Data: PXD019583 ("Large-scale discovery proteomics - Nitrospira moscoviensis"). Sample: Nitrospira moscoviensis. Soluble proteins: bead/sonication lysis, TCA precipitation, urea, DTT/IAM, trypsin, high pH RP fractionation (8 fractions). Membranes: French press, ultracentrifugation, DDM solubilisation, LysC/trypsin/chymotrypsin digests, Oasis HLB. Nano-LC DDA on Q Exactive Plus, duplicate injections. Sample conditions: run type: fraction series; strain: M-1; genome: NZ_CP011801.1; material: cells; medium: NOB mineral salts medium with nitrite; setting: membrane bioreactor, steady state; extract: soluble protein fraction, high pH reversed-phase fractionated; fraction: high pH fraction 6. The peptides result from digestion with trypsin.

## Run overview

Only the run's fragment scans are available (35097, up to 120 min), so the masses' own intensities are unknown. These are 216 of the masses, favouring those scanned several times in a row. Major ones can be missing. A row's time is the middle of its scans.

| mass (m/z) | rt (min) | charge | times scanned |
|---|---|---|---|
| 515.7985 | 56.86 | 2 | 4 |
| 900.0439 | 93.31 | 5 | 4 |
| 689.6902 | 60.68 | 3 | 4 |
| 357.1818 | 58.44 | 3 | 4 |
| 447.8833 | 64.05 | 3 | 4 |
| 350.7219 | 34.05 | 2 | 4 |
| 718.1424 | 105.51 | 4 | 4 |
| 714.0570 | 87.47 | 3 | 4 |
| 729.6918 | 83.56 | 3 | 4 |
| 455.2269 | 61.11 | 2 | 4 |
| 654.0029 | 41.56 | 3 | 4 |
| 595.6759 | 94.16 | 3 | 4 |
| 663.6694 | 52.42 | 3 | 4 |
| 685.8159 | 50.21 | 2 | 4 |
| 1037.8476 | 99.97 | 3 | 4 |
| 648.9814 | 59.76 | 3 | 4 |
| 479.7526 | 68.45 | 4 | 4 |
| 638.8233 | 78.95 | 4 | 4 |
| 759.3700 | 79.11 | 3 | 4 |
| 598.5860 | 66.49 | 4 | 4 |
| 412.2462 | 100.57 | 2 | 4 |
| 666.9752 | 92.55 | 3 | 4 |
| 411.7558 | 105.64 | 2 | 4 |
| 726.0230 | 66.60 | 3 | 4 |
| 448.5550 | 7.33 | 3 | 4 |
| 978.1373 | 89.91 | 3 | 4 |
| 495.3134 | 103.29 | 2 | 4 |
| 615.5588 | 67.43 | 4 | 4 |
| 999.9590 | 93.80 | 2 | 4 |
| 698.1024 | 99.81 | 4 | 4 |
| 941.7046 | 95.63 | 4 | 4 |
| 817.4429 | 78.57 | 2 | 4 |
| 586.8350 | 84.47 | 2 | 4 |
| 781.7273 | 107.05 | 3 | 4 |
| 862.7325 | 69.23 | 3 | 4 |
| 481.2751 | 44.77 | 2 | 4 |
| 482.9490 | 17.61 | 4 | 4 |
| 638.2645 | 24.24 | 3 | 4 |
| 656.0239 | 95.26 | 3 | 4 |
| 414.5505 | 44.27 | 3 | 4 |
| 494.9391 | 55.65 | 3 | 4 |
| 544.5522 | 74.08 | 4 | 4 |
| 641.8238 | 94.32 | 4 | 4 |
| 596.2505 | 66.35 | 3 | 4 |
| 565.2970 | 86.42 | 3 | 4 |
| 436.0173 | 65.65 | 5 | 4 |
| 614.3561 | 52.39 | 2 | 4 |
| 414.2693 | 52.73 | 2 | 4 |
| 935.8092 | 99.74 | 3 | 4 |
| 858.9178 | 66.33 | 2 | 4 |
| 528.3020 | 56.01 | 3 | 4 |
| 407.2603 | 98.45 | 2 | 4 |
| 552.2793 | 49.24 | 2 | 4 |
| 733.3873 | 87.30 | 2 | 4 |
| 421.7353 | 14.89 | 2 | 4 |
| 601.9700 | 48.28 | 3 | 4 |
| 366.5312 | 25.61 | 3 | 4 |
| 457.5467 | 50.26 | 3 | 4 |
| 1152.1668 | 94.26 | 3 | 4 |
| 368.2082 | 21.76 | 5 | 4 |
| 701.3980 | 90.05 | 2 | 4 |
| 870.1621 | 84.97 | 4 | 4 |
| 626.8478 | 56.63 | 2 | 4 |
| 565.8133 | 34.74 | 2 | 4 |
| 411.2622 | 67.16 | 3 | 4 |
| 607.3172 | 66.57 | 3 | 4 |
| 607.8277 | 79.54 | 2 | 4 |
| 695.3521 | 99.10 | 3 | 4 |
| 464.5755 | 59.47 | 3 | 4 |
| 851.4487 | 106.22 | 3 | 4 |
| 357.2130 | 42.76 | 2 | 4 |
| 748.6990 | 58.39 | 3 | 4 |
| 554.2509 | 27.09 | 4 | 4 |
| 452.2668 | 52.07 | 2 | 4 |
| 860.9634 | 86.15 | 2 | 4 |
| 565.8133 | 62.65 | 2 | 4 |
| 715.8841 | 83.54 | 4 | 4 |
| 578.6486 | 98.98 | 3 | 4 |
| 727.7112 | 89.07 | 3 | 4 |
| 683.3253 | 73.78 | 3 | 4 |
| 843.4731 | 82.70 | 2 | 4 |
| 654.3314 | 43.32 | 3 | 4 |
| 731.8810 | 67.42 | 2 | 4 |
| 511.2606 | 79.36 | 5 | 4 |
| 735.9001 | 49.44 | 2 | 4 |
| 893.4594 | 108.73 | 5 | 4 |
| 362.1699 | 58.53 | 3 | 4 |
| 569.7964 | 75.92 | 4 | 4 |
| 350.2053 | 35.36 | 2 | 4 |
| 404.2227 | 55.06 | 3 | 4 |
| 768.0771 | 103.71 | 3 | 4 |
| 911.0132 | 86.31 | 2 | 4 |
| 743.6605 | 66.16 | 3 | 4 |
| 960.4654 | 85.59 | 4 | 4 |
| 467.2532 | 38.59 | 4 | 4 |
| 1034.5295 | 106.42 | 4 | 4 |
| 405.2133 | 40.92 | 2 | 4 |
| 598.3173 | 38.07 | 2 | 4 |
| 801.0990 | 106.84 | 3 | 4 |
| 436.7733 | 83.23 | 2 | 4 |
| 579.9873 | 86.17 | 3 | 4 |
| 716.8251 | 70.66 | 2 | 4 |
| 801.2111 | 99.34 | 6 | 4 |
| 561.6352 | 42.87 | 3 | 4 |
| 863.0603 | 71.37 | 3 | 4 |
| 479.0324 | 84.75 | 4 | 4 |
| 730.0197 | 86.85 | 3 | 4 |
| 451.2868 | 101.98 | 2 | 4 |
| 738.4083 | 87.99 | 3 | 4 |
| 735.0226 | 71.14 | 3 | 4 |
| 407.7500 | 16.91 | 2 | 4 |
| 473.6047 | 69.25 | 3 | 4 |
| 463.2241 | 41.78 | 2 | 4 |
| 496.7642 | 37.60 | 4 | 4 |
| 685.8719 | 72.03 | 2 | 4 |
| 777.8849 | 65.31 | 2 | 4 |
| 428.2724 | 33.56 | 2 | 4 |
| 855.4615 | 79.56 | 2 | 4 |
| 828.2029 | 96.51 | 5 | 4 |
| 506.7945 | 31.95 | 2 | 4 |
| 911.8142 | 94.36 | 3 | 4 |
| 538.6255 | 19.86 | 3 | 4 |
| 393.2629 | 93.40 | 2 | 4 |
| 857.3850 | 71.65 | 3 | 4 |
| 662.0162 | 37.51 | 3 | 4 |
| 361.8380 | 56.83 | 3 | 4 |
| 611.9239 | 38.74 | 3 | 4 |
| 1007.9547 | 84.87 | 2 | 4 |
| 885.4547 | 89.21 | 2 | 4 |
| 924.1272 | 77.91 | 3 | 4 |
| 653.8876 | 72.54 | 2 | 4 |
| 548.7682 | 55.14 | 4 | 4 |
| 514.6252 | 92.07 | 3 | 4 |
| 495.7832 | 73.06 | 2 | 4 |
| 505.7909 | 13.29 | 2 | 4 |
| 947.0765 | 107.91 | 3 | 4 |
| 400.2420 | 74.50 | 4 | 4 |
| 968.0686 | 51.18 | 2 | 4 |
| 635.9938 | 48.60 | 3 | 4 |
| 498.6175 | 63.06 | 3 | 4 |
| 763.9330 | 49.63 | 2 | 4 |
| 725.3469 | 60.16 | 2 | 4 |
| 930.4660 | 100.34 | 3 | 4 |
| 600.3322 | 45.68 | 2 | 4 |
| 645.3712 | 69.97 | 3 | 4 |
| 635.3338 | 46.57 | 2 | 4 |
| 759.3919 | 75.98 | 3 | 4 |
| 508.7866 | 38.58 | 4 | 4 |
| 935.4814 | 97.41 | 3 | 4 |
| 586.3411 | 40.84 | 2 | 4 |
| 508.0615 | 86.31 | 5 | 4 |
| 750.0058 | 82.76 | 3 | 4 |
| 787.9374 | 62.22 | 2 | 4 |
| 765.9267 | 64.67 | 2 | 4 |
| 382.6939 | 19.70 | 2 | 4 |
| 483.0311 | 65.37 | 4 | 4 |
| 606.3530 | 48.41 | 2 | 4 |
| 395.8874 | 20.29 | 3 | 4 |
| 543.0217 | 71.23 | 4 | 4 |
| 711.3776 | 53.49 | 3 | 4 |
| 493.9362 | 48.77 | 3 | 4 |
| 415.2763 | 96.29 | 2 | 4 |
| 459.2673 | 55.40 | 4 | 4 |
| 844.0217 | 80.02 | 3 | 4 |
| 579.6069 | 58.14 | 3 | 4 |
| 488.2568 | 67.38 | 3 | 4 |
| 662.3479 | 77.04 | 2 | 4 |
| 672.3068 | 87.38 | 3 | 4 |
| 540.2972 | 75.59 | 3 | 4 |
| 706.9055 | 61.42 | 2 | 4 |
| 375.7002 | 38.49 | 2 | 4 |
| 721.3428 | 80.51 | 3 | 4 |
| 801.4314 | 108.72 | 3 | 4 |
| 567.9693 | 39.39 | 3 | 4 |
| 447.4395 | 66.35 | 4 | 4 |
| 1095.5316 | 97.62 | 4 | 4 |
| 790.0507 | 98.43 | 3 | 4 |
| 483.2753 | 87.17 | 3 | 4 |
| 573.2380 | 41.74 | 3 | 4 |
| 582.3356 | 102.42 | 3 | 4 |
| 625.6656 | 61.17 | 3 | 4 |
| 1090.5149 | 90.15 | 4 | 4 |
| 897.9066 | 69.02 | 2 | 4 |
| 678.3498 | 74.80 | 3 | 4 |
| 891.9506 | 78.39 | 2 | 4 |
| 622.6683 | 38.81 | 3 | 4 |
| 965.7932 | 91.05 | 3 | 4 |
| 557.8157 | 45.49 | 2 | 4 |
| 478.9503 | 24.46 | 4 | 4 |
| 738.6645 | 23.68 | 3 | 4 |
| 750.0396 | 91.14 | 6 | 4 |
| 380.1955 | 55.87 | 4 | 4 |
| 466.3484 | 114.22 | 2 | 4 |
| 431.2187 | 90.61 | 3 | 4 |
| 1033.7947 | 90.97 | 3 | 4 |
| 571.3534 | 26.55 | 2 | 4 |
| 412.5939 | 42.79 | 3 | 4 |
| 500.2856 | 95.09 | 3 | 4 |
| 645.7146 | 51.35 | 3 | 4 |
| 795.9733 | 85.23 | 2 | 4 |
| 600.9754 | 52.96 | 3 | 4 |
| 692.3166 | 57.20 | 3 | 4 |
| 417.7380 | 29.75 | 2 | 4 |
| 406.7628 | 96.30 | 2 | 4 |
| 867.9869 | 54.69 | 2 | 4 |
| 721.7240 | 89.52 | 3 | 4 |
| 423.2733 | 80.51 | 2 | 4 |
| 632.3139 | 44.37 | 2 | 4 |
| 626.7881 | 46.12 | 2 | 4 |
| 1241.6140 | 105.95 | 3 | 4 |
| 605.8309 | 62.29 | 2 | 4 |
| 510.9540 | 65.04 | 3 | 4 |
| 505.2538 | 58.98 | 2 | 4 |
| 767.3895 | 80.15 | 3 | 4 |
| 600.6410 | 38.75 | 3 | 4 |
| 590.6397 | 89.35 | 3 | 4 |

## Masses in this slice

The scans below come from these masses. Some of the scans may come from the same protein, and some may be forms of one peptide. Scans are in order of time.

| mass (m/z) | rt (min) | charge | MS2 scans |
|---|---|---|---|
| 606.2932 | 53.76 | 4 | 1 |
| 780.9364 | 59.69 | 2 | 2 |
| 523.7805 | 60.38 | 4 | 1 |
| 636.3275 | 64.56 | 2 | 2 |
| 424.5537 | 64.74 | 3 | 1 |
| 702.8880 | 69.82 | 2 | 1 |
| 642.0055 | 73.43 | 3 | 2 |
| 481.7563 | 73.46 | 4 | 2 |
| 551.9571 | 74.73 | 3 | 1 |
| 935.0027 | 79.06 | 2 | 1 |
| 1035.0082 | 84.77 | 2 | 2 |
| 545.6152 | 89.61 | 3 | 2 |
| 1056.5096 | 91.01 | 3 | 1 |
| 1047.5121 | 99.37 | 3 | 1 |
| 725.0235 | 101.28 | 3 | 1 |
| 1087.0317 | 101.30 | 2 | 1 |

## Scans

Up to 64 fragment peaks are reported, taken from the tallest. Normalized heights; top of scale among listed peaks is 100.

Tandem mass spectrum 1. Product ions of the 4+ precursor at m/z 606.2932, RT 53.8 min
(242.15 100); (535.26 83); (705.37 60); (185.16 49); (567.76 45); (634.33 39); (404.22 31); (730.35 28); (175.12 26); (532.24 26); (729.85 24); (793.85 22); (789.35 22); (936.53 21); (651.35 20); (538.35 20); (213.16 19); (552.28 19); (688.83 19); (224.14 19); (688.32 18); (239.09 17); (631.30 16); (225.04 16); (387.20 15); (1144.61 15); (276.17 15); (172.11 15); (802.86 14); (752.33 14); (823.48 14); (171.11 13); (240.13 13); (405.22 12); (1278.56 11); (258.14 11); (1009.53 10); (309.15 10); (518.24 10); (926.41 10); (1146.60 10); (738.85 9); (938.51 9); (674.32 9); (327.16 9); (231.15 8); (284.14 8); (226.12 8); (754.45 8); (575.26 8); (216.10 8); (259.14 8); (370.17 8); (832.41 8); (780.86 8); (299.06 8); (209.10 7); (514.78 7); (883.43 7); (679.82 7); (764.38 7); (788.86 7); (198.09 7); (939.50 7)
Fragment annotation: 175.12 -> y1; 240.13 -> b2-H2O; 258.14 -> b2; 259.14 -> y2-NH3; 276.17 -> y2; 309.15 -> y5-NH3(2+); 327.16 -> int. PQT; 387.20 -> b3-H2O; 404.22 -> y3; 518.24 -> y4-NH3; 535.26 -> y4; 552.28 -> b4; 634.33 -> y5; 651.35 -> b5; 705.37 -> y6; 752.33 -> b12(2+); 793.85 -> b13-H2O(2+); 802.86 -> b13(2+); 1144.61 -> y10; 1278.56 -> b10
Likeliest peptide: KEFFVSQDC[+57.0215]HPQTIAVMQTR
Estimated probability: 99%

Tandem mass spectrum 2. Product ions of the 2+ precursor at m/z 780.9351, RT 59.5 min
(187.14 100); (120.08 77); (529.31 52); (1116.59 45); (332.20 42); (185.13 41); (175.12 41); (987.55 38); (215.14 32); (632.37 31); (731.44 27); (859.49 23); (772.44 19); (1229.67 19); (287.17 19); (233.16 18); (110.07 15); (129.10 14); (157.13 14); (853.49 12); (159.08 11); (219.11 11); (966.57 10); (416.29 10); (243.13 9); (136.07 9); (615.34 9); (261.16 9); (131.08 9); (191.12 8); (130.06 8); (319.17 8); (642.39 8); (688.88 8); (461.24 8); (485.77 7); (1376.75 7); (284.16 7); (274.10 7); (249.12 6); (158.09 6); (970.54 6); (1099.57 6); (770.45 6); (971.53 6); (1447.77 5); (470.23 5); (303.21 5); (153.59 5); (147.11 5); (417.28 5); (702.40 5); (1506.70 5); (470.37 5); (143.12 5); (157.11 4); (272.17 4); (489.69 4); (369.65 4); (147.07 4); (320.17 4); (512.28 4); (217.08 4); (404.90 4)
Fragment annotation: 120.08 -> F immonium; 157.11 -> y1-H2O; 157.13 -> a2; 158.09 -> y1-NH3; 175.12 -> y1; 185.13 -> b2; 191.12 -> int. AF-CO; 215.14 -> int. LE-CO; 217.08 -> int. SE; 219.11 -> int. AF; 233.16 -> int. FL-CO; 243.13 -> int. LE; 261.16 -> int. FL; 303.21 -> y2; 332.20 -> b3; 416.29 -> y3; 461.24 -> int. AFLE; 485.77 -> y8-NH3(2+); 615.34 -> y10(2+); 632.37 -> y5; 688.88 -> y11(2+); 731.44 -> y6; 772.44 -> precursor-NH3(2+); 859.49 -> y7; 970.54 -> y8-NH3; 987.55 -> y8; 1099.57 -> y9-NH3; 1116.59 -> y9; 1229.67 -> y10; 1376.75 -> y11; 1447.77 -> y12
Likeliest peptide: IAFLEQQVSELKR
Estimated probability: 99%

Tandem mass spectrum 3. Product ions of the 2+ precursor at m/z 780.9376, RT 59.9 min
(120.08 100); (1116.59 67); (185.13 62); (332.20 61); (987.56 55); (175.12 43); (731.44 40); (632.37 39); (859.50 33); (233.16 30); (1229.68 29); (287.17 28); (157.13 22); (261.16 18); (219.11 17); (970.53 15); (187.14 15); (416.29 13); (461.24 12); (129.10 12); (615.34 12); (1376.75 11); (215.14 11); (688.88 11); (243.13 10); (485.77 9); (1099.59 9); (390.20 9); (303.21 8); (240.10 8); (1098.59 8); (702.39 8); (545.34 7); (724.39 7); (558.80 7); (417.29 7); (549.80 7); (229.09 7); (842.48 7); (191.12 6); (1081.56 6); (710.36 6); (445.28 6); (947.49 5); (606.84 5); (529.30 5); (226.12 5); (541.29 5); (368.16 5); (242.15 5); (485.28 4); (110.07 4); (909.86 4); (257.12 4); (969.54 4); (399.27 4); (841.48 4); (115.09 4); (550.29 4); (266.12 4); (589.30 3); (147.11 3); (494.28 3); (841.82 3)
The same precursor as scan 2 and at about the same time. Recurring here: scan 2's y6, y7, y8, y9, y10, y10(2+), y11 and y11(2+).
Fragment annotation: 120.08 -> F immonium; 157.13 -> a2; 175.12 -> y1; 185.13 -> b2; 191.12 -> int. AF-CO; 215.14 -> int. LE-CO; 219.11 -> int. AF; 233.16 -> int. FL-CO; 243.13 -> int. LE; 257.12 -> int. QQ; 261.16 -> int. FL; 303.21 -> y2; 332.20 -> b3; 390.20 -> int. FLE; 399.27 -> y3-NH3; 416.29 -> y3; 445.28 -> b4; 461.24 -> int. AFLE; 485.28 -> y8-H2O(2+); 485.77 -> y8-NH3(2+); 494.28 -> y8(2+); 545.34 -> y4; 549.80 -> y9-H2O(2+); 550.29 -> y9-NH3(2+); 558.80 -> y9(2+); 606.84 -> y10-NH3(2+); 615.34 -> y10(2+); 632.37 -> y5; 688.88 -> y11(2+); 724.39 -> y12(2+); 731.44 -> y6; 841.48 -> y7-H2O; 842.48 -> y7-NH3; 859.50 -> y7; 969.54 -> y8-H2O; 970.53 -> y8-NH3; 987.56 -> y8; 1098.59 -> y9-H2O; 1099.59 -> y9-H2O 13C; 1116.59 -> y9; 1229.68 -> y10; 1376.75 -> y11
Likeliest peptide: IAFLEQQVSELKR
Estimated probability: 99%

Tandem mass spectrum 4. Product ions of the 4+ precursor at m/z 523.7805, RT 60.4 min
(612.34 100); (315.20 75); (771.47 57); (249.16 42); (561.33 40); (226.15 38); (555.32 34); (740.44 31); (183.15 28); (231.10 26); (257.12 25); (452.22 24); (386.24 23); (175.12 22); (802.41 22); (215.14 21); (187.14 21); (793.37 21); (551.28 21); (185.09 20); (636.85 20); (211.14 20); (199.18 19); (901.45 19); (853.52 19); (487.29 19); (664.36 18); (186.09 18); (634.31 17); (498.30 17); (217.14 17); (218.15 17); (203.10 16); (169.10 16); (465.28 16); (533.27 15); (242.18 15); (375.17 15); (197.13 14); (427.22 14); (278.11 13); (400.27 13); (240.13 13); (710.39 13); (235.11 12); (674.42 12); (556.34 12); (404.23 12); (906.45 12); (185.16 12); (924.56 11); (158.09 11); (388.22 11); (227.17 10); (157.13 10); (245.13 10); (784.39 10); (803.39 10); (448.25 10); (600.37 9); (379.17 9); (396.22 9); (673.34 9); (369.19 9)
Fragment annotation: 187.14 -> a2; 197.13 -> b2-H2O; 215.14 -> b2; 226.15 -> y2-H2O; 257.12 -> int. NAA; 369.19 -> int. PDR; 400.27 -> y3; 427.22 -> b4-H2O; 498.30 -> y9(2+); 555.32 -> y10(2+); 612.34 -> y5; 636.85 -> y11(2+); 673.34 -> b6; 710.39 -> y12(2+); 740.44 -> y6; 853.52 -> y7; 924.56 -> y8
Likeliest peptide: LTTELDFYNAALKPDRPK
Estimated probability: 99%

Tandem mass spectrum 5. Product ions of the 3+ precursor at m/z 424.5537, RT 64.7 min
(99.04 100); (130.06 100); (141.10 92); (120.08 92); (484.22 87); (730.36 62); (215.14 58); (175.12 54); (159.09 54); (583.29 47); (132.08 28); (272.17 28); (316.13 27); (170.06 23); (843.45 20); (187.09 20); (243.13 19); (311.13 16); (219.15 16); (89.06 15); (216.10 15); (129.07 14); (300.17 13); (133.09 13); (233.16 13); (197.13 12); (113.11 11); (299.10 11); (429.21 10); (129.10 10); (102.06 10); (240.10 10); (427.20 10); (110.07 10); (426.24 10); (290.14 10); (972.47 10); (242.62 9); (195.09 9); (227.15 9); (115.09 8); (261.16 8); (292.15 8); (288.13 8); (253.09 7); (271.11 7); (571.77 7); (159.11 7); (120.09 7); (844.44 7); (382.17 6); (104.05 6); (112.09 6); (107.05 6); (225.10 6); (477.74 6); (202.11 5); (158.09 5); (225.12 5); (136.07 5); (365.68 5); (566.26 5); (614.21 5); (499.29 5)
Fragment annotation: 102.06 -> E immonium; 110.07 -> H immonium; 112.09 -> R-NH3 immonium; 120.08 -> F immonium; 158.09 -> y1-NH3; 159.09 -> W immonium; 175.12 -> y1; 195.09 -> int. GH; 215.14 -> int. EI-CO; 225.12 -> int. EI-H2O; 233.16 -> int. IF-CO; 242.62 -> y4(2+); 243.13 -> int. EI; 261.16 -> int. IF; 272.17 -> a2; 288.13 -> int. WE-CO; 290.14 -> y2; 292.15 -> y5(2+); 300.17 -> b2; 316.13 -> int. WE; 365.68 -> y6(2+); 427.20 -> y3; 429.21 -> b3; 477.74 -> y8-H2O(2+); 484.22 -> y4; 566.26 -> y5-NH3; 583.29 -> y5; 730.36 -> y6; 843.45 -> y7
Likeliest peptide: LWEIFVGHDR
Estimated probability: 98%

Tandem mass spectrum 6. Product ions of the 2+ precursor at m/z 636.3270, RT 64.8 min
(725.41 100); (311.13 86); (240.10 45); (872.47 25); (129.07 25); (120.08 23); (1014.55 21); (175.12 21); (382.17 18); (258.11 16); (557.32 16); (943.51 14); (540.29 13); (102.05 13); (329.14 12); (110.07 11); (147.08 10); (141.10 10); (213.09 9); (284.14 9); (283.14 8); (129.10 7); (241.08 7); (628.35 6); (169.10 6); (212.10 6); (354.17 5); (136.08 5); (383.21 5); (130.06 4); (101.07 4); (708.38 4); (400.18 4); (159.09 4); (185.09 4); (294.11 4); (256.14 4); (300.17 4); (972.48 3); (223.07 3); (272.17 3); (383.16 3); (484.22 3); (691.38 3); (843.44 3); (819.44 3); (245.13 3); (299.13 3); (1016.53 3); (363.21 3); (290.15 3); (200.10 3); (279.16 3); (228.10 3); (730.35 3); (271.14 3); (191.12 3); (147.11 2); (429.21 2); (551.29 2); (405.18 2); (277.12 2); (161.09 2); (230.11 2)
Fragment annotation: 101.07 -> Q immonium; 102.05 -> a1; 120.08 -> F immonium; 141.10 -> int. PA-CO; 159.09 -> W immonium; 169.10 -> int. PA; 175.12 -> y1; 200.10 -> int. QA; 230.11 -> a2; 240.10 -> b2-H2O; 241.08 -> b2-NH3; 245.13 -> int. FP; 256.14 -> int. PW-CO; 258.11 -> b2; 271.14 -> int. QAA; 284.14 -> int. PW; 290.15 -> int. AAF; 311.13 -> b3-H2O; 329.14 -> b3; 363.21 -> y6(2+); 382.17 -> b4-H2O; 383.21 -> int. PWV; 400.18 -> b4; 540.29 -> y4-NH3; 551.29 -> int. PAPWV; 557.32 -> y4; 628.35 -> y5; 708.38 -> y6-NH3; 725.41 -> y6; 872.47 -> y7; 943.51 -> y8; 1014.55 -> y9
Likeliest peptide: EQAAFPAPWVR
Estimated probability: 99%

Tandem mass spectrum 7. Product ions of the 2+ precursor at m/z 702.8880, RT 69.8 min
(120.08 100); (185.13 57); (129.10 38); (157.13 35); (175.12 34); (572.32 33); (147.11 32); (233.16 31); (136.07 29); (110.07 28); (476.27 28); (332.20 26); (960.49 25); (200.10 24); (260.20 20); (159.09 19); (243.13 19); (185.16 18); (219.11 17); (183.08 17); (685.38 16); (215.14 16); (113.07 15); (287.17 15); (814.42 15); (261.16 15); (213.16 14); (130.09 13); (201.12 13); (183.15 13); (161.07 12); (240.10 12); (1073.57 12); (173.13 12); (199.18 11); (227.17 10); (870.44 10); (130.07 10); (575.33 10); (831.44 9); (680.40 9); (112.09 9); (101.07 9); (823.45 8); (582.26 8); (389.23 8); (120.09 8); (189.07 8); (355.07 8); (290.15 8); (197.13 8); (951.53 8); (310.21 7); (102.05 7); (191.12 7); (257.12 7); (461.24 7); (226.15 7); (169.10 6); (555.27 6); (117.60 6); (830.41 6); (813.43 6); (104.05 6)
Compared with scan 2, the neutral mass is about 156.09 Da lighter. The peaks in common include that scan's b2 and b3. Shifted by that mass: scan 2's y2 to 147.11 (y1 here), y3 to 260.20 (y2 here), y5 to 476.27 (y4 here), y6 to 575.33 (y5 here), y8 to 831.44 (y7 here).
Fragment annotation: 101.07 -> Q immonium; 102.05 -> E immonium; 120.08 -> F immonium; 129.10 -> y1-H2O; 130.09 -> y1-NH3; 147.11 -> y1; 157.13 -> a2; 185.13 -> b2; 260.20 -> y2; 332.20 -> b3; 389.23 -> y3; 461.24 -> int. AFLE; 476.27 -> y4; 575.33 -> y5; 685.38 -> y6-H2O; 813.43 -> y7-H2O; 814.42 -> y7-NH3; 831.44 -> y7; 960.49 -> y8; 1073.57 -> y9
Likeliest peptide: IAFLEQQVSELK
Estimated probability: 99%

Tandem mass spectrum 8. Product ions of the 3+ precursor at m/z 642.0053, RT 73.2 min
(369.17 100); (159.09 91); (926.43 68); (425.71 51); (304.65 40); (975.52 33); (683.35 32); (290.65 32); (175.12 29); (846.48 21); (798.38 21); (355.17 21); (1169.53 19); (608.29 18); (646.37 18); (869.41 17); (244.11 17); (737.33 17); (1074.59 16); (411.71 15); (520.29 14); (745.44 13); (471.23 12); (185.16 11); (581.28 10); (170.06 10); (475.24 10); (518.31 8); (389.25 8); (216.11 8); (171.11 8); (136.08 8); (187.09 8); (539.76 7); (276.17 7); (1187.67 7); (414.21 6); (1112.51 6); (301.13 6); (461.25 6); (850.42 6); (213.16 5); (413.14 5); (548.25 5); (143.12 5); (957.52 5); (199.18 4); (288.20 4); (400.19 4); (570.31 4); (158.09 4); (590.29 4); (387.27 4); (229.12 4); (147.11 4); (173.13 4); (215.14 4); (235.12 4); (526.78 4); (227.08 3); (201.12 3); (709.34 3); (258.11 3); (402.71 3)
Fragment annotation: 158.09 -> y1-NH3; 173.13 -> int. TV-CO; 175.12 -> y1; 185.16 -> int. LV-CO; 201.12 -> int. TV; 213.16 -> int. LV; 229.12 -> int. VE; 288.20 -> y2; 304.65 -> b5(2+); 369.17 -> b6(2+); 387.27 -> y3; 400.19 -> b3; 425.71 -> b7(2+); 471.23 -> b4; 475.24 -> b8(2+); 518.31 -> y4; 539.76 -> b9(2+); 581.28 -> b10-H2O(2+); 590.29 -> b10(2+); 608.29 -> b5; 646.37 -> y5; 737.33 -> b6; 745.44 -> y6; 846.48 -> y7; 850.42 -> b7; 957.52 -> y8-H2O; 975.52 -> y8; 1074.59 -> y9; 1187.67 -> y10
Likeliest peptide: NREAHELVETVQMVLR
Estimated probability: 99%
Apparently also in the isolation window: LGWGADYMLTR/2 at m/z 641.81, with 171.11 -> b2; 276.17 -> y2; 389.25 -> y3; 414.21 -> b4; 520.29 -> y4; 683.35 -> y5; 798.38 -> y6; 869.41 -> y7; 926.43 -> y8; 1169.53 -> y10

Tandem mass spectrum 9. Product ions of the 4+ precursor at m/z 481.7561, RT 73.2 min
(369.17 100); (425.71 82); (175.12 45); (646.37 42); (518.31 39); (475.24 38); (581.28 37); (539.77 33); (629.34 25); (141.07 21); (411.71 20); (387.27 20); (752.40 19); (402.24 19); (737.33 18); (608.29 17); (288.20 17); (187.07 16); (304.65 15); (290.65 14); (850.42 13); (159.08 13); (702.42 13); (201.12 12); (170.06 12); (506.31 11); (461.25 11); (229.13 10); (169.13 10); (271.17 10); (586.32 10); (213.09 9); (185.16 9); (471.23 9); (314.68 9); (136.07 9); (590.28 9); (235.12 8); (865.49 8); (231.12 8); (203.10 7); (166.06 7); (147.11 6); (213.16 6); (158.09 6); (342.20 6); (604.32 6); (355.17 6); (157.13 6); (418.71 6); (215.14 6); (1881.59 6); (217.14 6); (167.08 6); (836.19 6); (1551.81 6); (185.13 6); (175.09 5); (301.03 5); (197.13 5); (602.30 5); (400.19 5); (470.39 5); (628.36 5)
Same neutral mass as scan 8, at another charge and at about the same time. The peaks in common include that scan's b8(2+), b9(2+), b10(2+), y1, y2, y3, y4 and y5.
Fragment annotation: 158.09 -> y1-NH3; 175.12 -> y1; 185.16 -> int. LV-CO; 201.12 -> int. TV; 213.16 -> int. LV; 231.12 -> int. MV; 271.17 -> y2-NH3; 288.20 -> y2; 304.65 -> b5(2+); 342.20 -> int. ELV; 369.17 -> b6(2+); 387.27 -> y3; 400.19 -> b3; 425.71 -> b7(2+); 471.23 -> b4; 475.24 -> b8(2+); 518.31 -> y4; 539.77 -> b9(2+); 581.28 -> b10-H2O(2+); 590.28 -> b10(2+); 608.29 -> b5; 629.34 -> y5-NH3; 646.37 -> y5; 737.33 -> b6; 850.42 -> b7
Likeliest peptide: NREAHELVETVQMVLR
Estimated probability: 99%

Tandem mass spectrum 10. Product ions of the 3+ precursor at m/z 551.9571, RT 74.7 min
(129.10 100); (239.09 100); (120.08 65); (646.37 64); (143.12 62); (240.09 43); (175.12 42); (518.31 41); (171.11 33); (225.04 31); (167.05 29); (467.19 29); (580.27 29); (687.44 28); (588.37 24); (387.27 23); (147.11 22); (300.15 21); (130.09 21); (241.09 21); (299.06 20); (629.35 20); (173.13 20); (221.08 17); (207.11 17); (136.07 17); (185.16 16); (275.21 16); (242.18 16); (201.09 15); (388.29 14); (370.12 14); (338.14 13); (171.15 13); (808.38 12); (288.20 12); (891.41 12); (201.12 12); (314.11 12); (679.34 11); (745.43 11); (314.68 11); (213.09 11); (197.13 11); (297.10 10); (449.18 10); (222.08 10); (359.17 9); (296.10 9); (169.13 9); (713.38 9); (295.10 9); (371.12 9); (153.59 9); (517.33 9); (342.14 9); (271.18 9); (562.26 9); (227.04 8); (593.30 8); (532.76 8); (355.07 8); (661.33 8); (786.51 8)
Relative to scan 8, the neutral mass is about 270.14 Da lighter. Shared peaks include scan 8's y1, y2, y3, y4, y5 and y6. Shifted by that mass: scan 8's b4 to 201.09 (b2 here), b5 to 338.14 (b3 here), b6 to 467.19 (b4 here), b7 to 580.27 (b5 here).
Fragment annotation: 175.12 -> y1; 201.09 -> b2; 271.18 -> y2-NH3; 288.20 -> y2; 338.14 -> b3; 359.17 -> int. VQM; 387.27 -> y3; 449.18 -> b4-H2O; 467.19 -> b4; 518.31 -> y4; 562.26 -> b5-H2O; 580.27 -> b5; 629.35 -> y5-NH3; 646.37 -> y5; 661.33 -> b6-H2O; 679.34 -> b6; 745.43 -> y6; 808.38 -> b7; 891.41 -> b8-H2O
Likeliest peptide: EAHELVETVQMVLR
Estimated probability: 99%

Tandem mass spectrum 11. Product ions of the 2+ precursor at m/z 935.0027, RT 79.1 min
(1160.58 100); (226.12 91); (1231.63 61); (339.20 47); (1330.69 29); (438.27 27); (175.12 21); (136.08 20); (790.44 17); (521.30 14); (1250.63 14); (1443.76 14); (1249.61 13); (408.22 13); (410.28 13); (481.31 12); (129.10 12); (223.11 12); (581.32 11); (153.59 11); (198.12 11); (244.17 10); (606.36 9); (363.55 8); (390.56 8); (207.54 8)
Fragment annotation: 175.12 -> y1; 198.12 -> int. PQ-CO; 226.12 -> int. PQ; 339.20 -> int. LPQ; 408.22 -> b4-H2O; 438.27 -> int. PQLV; 521.30 -> b5-H2O; 790.44 -> y8; 1160.58 -> y12; 1231.63 -> y13; 1330.69 -> y14; 1443.76 -> y15
Likeliest peptide: SLPQLVAPGTDILSGSASR
Estimated probability: 90%

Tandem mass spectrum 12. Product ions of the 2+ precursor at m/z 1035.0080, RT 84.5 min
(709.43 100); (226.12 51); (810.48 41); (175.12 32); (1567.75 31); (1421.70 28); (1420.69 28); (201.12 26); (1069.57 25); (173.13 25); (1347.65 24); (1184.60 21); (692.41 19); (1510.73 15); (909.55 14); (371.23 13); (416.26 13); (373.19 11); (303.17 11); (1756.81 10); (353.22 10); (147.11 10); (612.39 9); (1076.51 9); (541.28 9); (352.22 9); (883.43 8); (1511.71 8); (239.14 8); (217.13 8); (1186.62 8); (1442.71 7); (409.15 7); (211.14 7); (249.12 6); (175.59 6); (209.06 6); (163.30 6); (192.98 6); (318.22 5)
Fragment annotation: 173.13 -> a2; 175.12 -> y1; 201.12 -> b2; 303.17 -> y2; 353.22 -> b4-H2O; 371.23 -> b4; 409.15 -> int. GMGY; 416.26 -> y3; 541.28 -> b6-H2O; 692.41 -> y6-NH3; 709.43 -> y6; 810.48 -> y7; 909.55 -> y8; 1069.57 -> y9; 1184.60 -> y10; 1347.65 -> y11; 1510.73 -> y12; 1567.75 -> y13
Likeliest peptide: SLIGMGYYDC[+57.0215]VTPPVIQR
Estimated probability: 99%

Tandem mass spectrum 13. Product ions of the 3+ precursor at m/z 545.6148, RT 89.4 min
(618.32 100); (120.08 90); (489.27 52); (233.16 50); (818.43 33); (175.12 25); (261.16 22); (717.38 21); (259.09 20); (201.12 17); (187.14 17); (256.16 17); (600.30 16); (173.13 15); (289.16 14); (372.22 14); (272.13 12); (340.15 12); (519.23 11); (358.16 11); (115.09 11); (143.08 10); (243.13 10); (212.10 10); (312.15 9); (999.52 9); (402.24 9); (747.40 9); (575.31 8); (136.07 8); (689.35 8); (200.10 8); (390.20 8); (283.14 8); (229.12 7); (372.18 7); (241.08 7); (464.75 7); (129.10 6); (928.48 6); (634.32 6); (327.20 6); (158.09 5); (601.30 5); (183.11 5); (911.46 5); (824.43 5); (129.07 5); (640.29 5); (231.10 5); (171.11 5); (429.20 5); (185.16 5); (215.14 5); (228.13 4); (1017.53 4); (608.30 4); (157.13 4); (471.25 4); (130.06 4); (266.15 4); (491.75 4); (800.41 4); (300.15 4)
Fragment annotation: 120.08 -> F immonium; 158.09 -> y1-NH3; 171.11 -> int. VA; 173.13 -> int. TV-CO; 175.12 -> y1; 183.11 -> int. TV-H2O; 200.10 -> int. AQ; 201.12 -> int. TV; 215.14 -> int. LE-CO; 228.13 -> int. LN; 229.12 -> int. EV; 231.10 -> int. EE-CO; 233.16 -> a2; 241.08 -> int. EE-H2O; 243.13 -> int. LE; 259.09 -> int. EE; 261.16 -> b2; 272.13 -> y2-NH3; 289.16 -> y2; 300.15 -> int. EVA; 340.15 -> int. EEV-H2O; 358.16 -> int. EEV; 372.18 -> int. LEE; 390.20 -> b3; 402.24 -> y3; 429.20 -> int. EEVA; 464.75 -> y8-H2O(2+); 489.27 -> y4; 600.30 -> b5-H2O; 601.30 -> y5-NH3; 618.32 -> b5; 689.35 -> b6; 717.38 -> y6; 800.41 -> y7-H2O; 818.43 -> y7; 928.48 -> y8-H2O; 999.52 -> b9-H2O; 1017.53 -> b9
Likeliest peptide: FLEEVAQTVESLNR
Estimated probability: 99%

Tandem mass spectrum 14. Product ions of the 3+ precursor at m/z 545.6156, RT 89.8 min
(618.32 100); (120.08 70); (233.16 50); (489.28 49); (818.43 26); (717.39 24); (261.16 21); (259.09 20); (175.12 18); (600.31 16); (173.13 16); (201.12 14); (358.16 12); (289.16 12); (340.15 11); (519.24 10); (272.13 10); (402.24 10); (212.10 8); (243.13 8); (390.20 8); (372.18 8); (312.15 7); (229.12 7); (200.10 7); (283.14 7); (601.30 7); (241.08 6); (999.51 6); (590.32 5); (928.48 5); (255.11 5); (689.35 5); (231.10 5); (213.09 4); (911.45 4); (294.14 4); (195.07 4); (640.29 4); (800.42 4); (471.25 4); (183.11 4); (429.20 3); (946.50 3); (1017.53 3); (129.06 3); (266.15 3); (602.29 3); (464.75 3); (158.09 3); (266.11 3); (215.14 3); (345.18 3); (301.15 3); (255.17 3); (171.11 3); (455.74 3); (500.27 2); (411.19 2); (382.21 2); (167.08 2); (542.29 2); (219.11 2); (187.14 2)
The same precursor as scan 13 and at about the same time. Recurring here: that scan's b6, b9, y1, y2, y3, y4, y6 and y7.
Fragment annotation: 120.08 -> F immonium; 158.09 -> y1-NH3; 171.11 -> int. VA; 173.13 -> int. TV-CO; 175.12 -> y1; 183.11 -> int. TV-H2O; 200.10 -> int. AQ; 201.12 -> int. TV; 215.14 -> int. LE-CO; 229.12 -> int. EV; 231.10 -> int. EE-CO; 233.16 -> a2; 241.08 -> int. EE-H2O; 243.13 -> int. LE; 259.09 -> int. EE; 261.16 -> b2; 272.13 -> y2-NH3; 289.16 -> y2; 301.15 -> y5-NH3(2+); 340.15 -> int. EEV-H2O; 358.16 -> int. EEV; 372.18 -> int. LEE; 390.20 -> b3; 402.24 -> y3; 429.20 -> int. EEVA; 464.75 -> y8-H2O(2+); 489.28 -> y4; 500.27 -> y9-H2O(2+); 519.24 -> b4; 600.31 -> b5-H2O; 689.35 -> b6; 717.39 -> y6; 800.42 -> y7-H2O; 818.43 -> y7; 928.48 -> y8-H2O; 946.50 -> y8; 999.51 -> b9-H2O; 1017.53 -> b9
Likeliest peptide: FLEEVAQTVESLNR
Estimated probability: 99%

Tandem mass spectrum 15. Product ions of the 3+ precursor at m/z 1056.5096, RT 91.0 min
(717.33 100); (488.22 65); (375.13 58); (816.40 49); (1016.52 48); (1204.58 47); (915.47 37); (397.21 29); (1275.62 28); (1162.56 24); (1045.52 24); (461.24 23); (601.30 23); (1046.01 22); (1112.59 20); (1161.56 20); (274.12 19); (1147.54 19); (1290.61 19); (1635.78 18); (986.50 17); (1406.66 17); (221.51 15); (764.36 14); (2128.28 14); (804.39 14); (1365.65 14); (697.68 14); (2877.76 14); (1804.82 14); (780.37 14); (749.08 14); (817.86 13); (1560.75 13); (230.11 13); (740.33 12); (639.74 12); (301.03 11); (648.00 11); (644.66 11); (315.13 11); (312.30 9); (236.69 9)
Fragment annotation: 230.11 -> int. ASA; 274.12 -> int. C[+57.0215]L; 375.13 -> b3; 488.22 -> b4; 601.30 -> b5; 717.33 -> y6; 816.40 -> y7; 915.47 -> y8; 1016.52 -> y9; 1204.58 -> y11; 1275.62 -> y12; 1406.66 -> y13; 1635.78 -> y16
Likeliest peptide: DVC[+57.0215]LIPVSAHGTNPASAAMAGMTVVPVAC[+57.0215]DR
Estimated probability: 90%

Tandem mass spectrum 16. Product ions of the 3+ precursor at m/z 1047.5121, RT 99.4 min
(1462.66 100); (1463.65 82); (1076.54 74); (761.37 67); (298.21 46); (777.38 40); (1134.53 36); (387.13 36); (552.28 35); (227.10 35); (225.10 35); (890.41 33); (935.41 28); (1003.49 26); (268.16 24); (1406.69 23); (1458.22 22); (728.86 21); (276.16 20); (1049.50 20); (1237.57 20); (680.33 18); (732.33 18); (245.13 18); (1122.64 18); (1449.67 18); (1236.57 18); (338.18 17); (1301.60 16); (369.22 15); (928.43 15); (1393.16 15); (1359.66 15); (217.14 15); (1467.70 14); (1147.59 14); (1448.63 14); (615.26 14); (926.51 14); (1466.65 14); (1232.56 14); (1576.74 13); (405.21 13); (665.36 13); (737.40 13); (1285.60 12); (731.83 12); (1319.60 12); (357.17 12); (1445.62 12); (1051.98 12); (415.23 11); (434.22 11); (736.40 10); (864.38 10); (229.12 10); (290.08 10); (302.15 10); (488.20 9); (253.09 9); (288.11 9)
Fragment annotation: 217.14 -> a2; 245.13 -> b2; 268.16 -> int. PVA; 415.23 -> int. FPVA; 434.22 -> y4; 615.26 -> int. PTESEA; 761.37 -> y7; 864.38 -> b7; 890.41 -> y8; 935.41 -> b8; 1003.49 -> y9; 1134.53 -> y10; 1232.56 -> b11; 1301.60 -> b12-H2O; 1319.60 -> b12; 1466.65 -> b13
Likeliest peptide: LMDYGFHAPTVSFPVAGTLMIEPTESEAK at M+2
Estimated probability: 90%

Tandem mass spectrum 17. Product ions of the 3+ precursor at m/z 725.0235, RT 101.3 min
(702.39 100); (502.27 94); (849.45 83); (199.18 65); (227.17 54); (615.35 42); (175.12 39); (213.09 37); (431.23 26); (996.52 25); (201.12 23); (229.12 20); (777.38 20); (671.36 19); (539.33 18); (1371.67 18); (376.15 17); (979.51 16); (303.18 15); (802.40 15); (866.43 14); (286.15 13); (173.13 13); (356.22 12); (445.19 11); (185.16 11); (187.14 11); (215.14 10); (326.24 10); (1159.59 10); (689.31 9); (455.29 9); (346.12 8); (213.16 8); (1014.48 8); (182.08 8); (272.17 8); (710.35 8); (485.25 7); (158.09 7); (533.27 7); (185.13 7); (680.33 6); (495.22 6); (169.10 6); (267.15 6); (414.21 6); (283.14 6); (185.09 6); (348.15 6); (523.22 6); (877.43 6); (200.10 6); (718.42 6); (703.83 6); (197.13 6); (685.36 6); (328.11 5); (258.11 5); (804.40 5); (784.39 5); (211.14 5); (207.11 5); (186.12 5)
Fragment annotation: 158.09 -> y1-NH3; 173.13 -> int. SI-CO; 175.12 -> y1; 185.09 -> int. PD-CO; 185.13 -> int. IA; 185.16 -> int. IV-CO; 199.18 -> a2; 200.10 -> int. AQ; 201.12 -> int. SI; 213.09 -> int. PD; 213.16 -> int. IV; 227.17 -> b2; 229.12 -> int. VE; 286.15 -> y2-NH3; 303.18 -> y2; 326.24 -> b3; 328.11 -> int. ETD-H2O; 346.12 -> int. ETD; 376.15 -> int. PDY; 414.21 -> y3-NH3; 431.23 -> y3; 445.19 -> int. VETD; 455.29 -> b4; 485.25 -> y4-NH3; 502.27 -> y4; 523.22 -> int. PDYF; 615.35 -> y5; 671.36 -> b6; 685.36 -> y6-NH3; 702.39 -> y6; 784.39 -> b7-H2O; 802.40 -> b7; 849.45 -> y7; 996.52 -> y8; 1014.48 -> b9; 1159.59 -> y9; 1371.67 -> y11
Likeliest peptide: IIVETDMPDYFFSIAQQR
Estimated probability: 99%

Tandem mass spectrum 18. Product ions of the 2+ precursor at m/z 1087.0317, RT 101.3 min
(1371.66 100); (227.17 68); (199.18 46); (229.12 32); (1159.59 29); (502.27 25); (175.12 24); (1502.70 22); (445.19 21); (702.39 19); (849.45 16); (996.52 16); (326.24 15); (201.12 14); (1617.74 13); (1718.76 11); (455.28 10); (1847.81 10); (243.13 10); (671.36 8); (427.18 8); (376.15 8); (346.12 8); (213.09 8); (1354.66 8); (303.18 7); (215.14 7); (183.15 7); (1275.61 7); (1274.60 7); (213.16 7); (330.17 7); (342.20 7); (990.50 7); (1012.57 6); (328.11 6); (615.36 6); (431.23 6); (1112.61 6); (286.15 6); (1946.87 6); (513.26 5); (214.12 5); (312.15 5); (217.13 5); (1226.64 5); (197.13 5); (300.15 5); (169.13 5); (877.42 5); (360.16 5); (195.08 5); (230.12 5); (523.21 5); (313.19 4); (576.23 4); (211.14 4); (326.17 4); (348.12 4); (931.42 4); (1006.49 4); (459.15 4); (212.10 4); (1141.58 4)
Same neutral mass as scan 17, in a different charge state and at about the same time. Shared peaks include that scan's y3, y4, y5, y6, y7, y8, y9 and y11.
Fragment annotation: 175.12 -> y1; 199.18 -> a2; 201.12 -> int. SI; 213.09 -> int. PD; 213.16 -> int. IV; 227.17 -> b2; 229.12 -> int. VE; 286.15 -> y2-NH3; 303.18 -> y2; 312.15 -> int. VET-H2O; 313.19 -> int. IAQ; 326.24 -> b3; 328.11 -> int. ETD-H2O; 330.17 -> int. VET; 342.20 -> int. IVE; 346.12 -> int. ETD; 348.12 -> int. TDM; 376.15 -> int. PDY; 431.23 -> y3; 445.19 -> int. VETD; 455.28 -> b4; 459.15 -> int. DMPD; 502.27 -> y4; 523.21 -> int. PDYF; 615.36 -> y5; 671.36 -> b6; 702.39 -> y6; 849.45 -> y7; 996.52 -> y8; 1141.58 -> y9-H2O; 1159.59 -> y9; 1274.60 -> y10; 1275.61 -> y10 13C; 1371.66 -> y11; 1502.70 -> y12; 1617.74 -> y13; 1718.76 -> y14; 1847.81 -> y15; 1946.87 -> y16
Likeliest peptide: IIVETDMPDYFFSIAQQR
Estimated probability: 99%

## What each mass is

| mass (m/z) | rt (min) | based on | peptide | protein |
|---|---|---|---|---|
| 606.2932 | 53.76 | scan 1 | KEFFVSQDC[+57.0215]HPQTIAVMQTR | gcvP |
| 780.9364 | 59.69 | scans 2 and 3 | IAFLEQQVSELKR | Putative Cell division protein DivIVA (A0A0K2G888) |
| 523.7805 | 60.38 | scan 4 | LTTELDFYNAALKPDRPK | Uncharacterized protein (A0A0K2GBS0) |
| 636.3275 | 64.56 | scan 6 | EQAAFPAPWVR | gcvP |
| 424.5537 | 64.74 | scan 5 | LWEIFVGHDR | gcvP |
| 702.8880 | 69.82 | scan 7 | IAFLEQQVSELK | Putative Cell division protein DivIVA (A0A0K2G888) |
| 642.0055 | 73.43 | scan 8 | NREAHELVETVQMVLR | Putative Fimbriae Z protein (A0A0K2GHG9) |
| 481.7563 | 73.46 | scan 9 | NREAHELVETVQMVLR | Putative Fimbriae Z protein (A0A0K2GHG9) |
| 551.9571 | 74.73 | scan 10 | EAHELVETVQMVLR | Putative Fimbriae Z protein (A0A0K2GHG9) |
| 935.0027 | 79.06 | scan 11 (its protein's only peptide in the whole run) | SLPQLVAPGTDILSGSASR | histidine kinase (A0A0K2GHZ9) (rests on one peptide) |
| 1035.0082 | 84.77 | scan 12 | SLIGMGYYDC[+57.0215]VTPPVIQR | gcvP |
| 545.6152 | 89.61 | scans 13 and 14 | FLEEVAQTVESLNR | Putative Cell division protein DivIVA (A0A0K2G888) |
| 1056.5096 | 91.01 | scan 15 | DVC[+57.0215]LIPVSAHGTNPASAAMAGMTVVPVAC[+57.0215]DR | gcvP |
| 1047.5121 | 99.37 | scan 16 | LMDYGFHAPTVSFPVAGTLMIEPTESEAK at M+2 | gcvP |
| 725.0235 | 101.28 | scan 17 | IIVETDMPDYFFSIAQQR | Uncharacterized protein (A0A0K2GBS0) |
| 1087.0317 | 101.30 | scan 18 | IIVETDMPDYFFSIAQQR | Uncharacterized protein (A0A0K2GBS0) |

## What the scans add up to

- Scans 1, 5, 6, 12, 15 and 16: 6 peptides of Glycine dehydrogenase (decarboxylating) (gcvP, A0A0K2G6R6). These scans cover residues 82-99, 172-191, 440-449, 598-628, 838-866 and 920-930 of its 962 residues.
- Scans 2, 3, 7, 13 and 14: 3 peptides of Putative Cell division protein DivIVA (NITMOv2_0633, A0A0K2G888). These scans cover residues 32-45 and 54-66 of its 174 residues.
- Scans 4, 17 and 18: 2 peptides of Uncharacterized protein (NITMOv2_1981, A0A0K2GBS0). These scans cover residues 100-117 and 127-144 of its 419 residues.
- Scans 8, 9 and 10: 2 peptides of Putative Fimbriae Z protein (NITMOv2_3919, A0A0K2GHG9). These scans cover residues 105-120 of its 195 residues.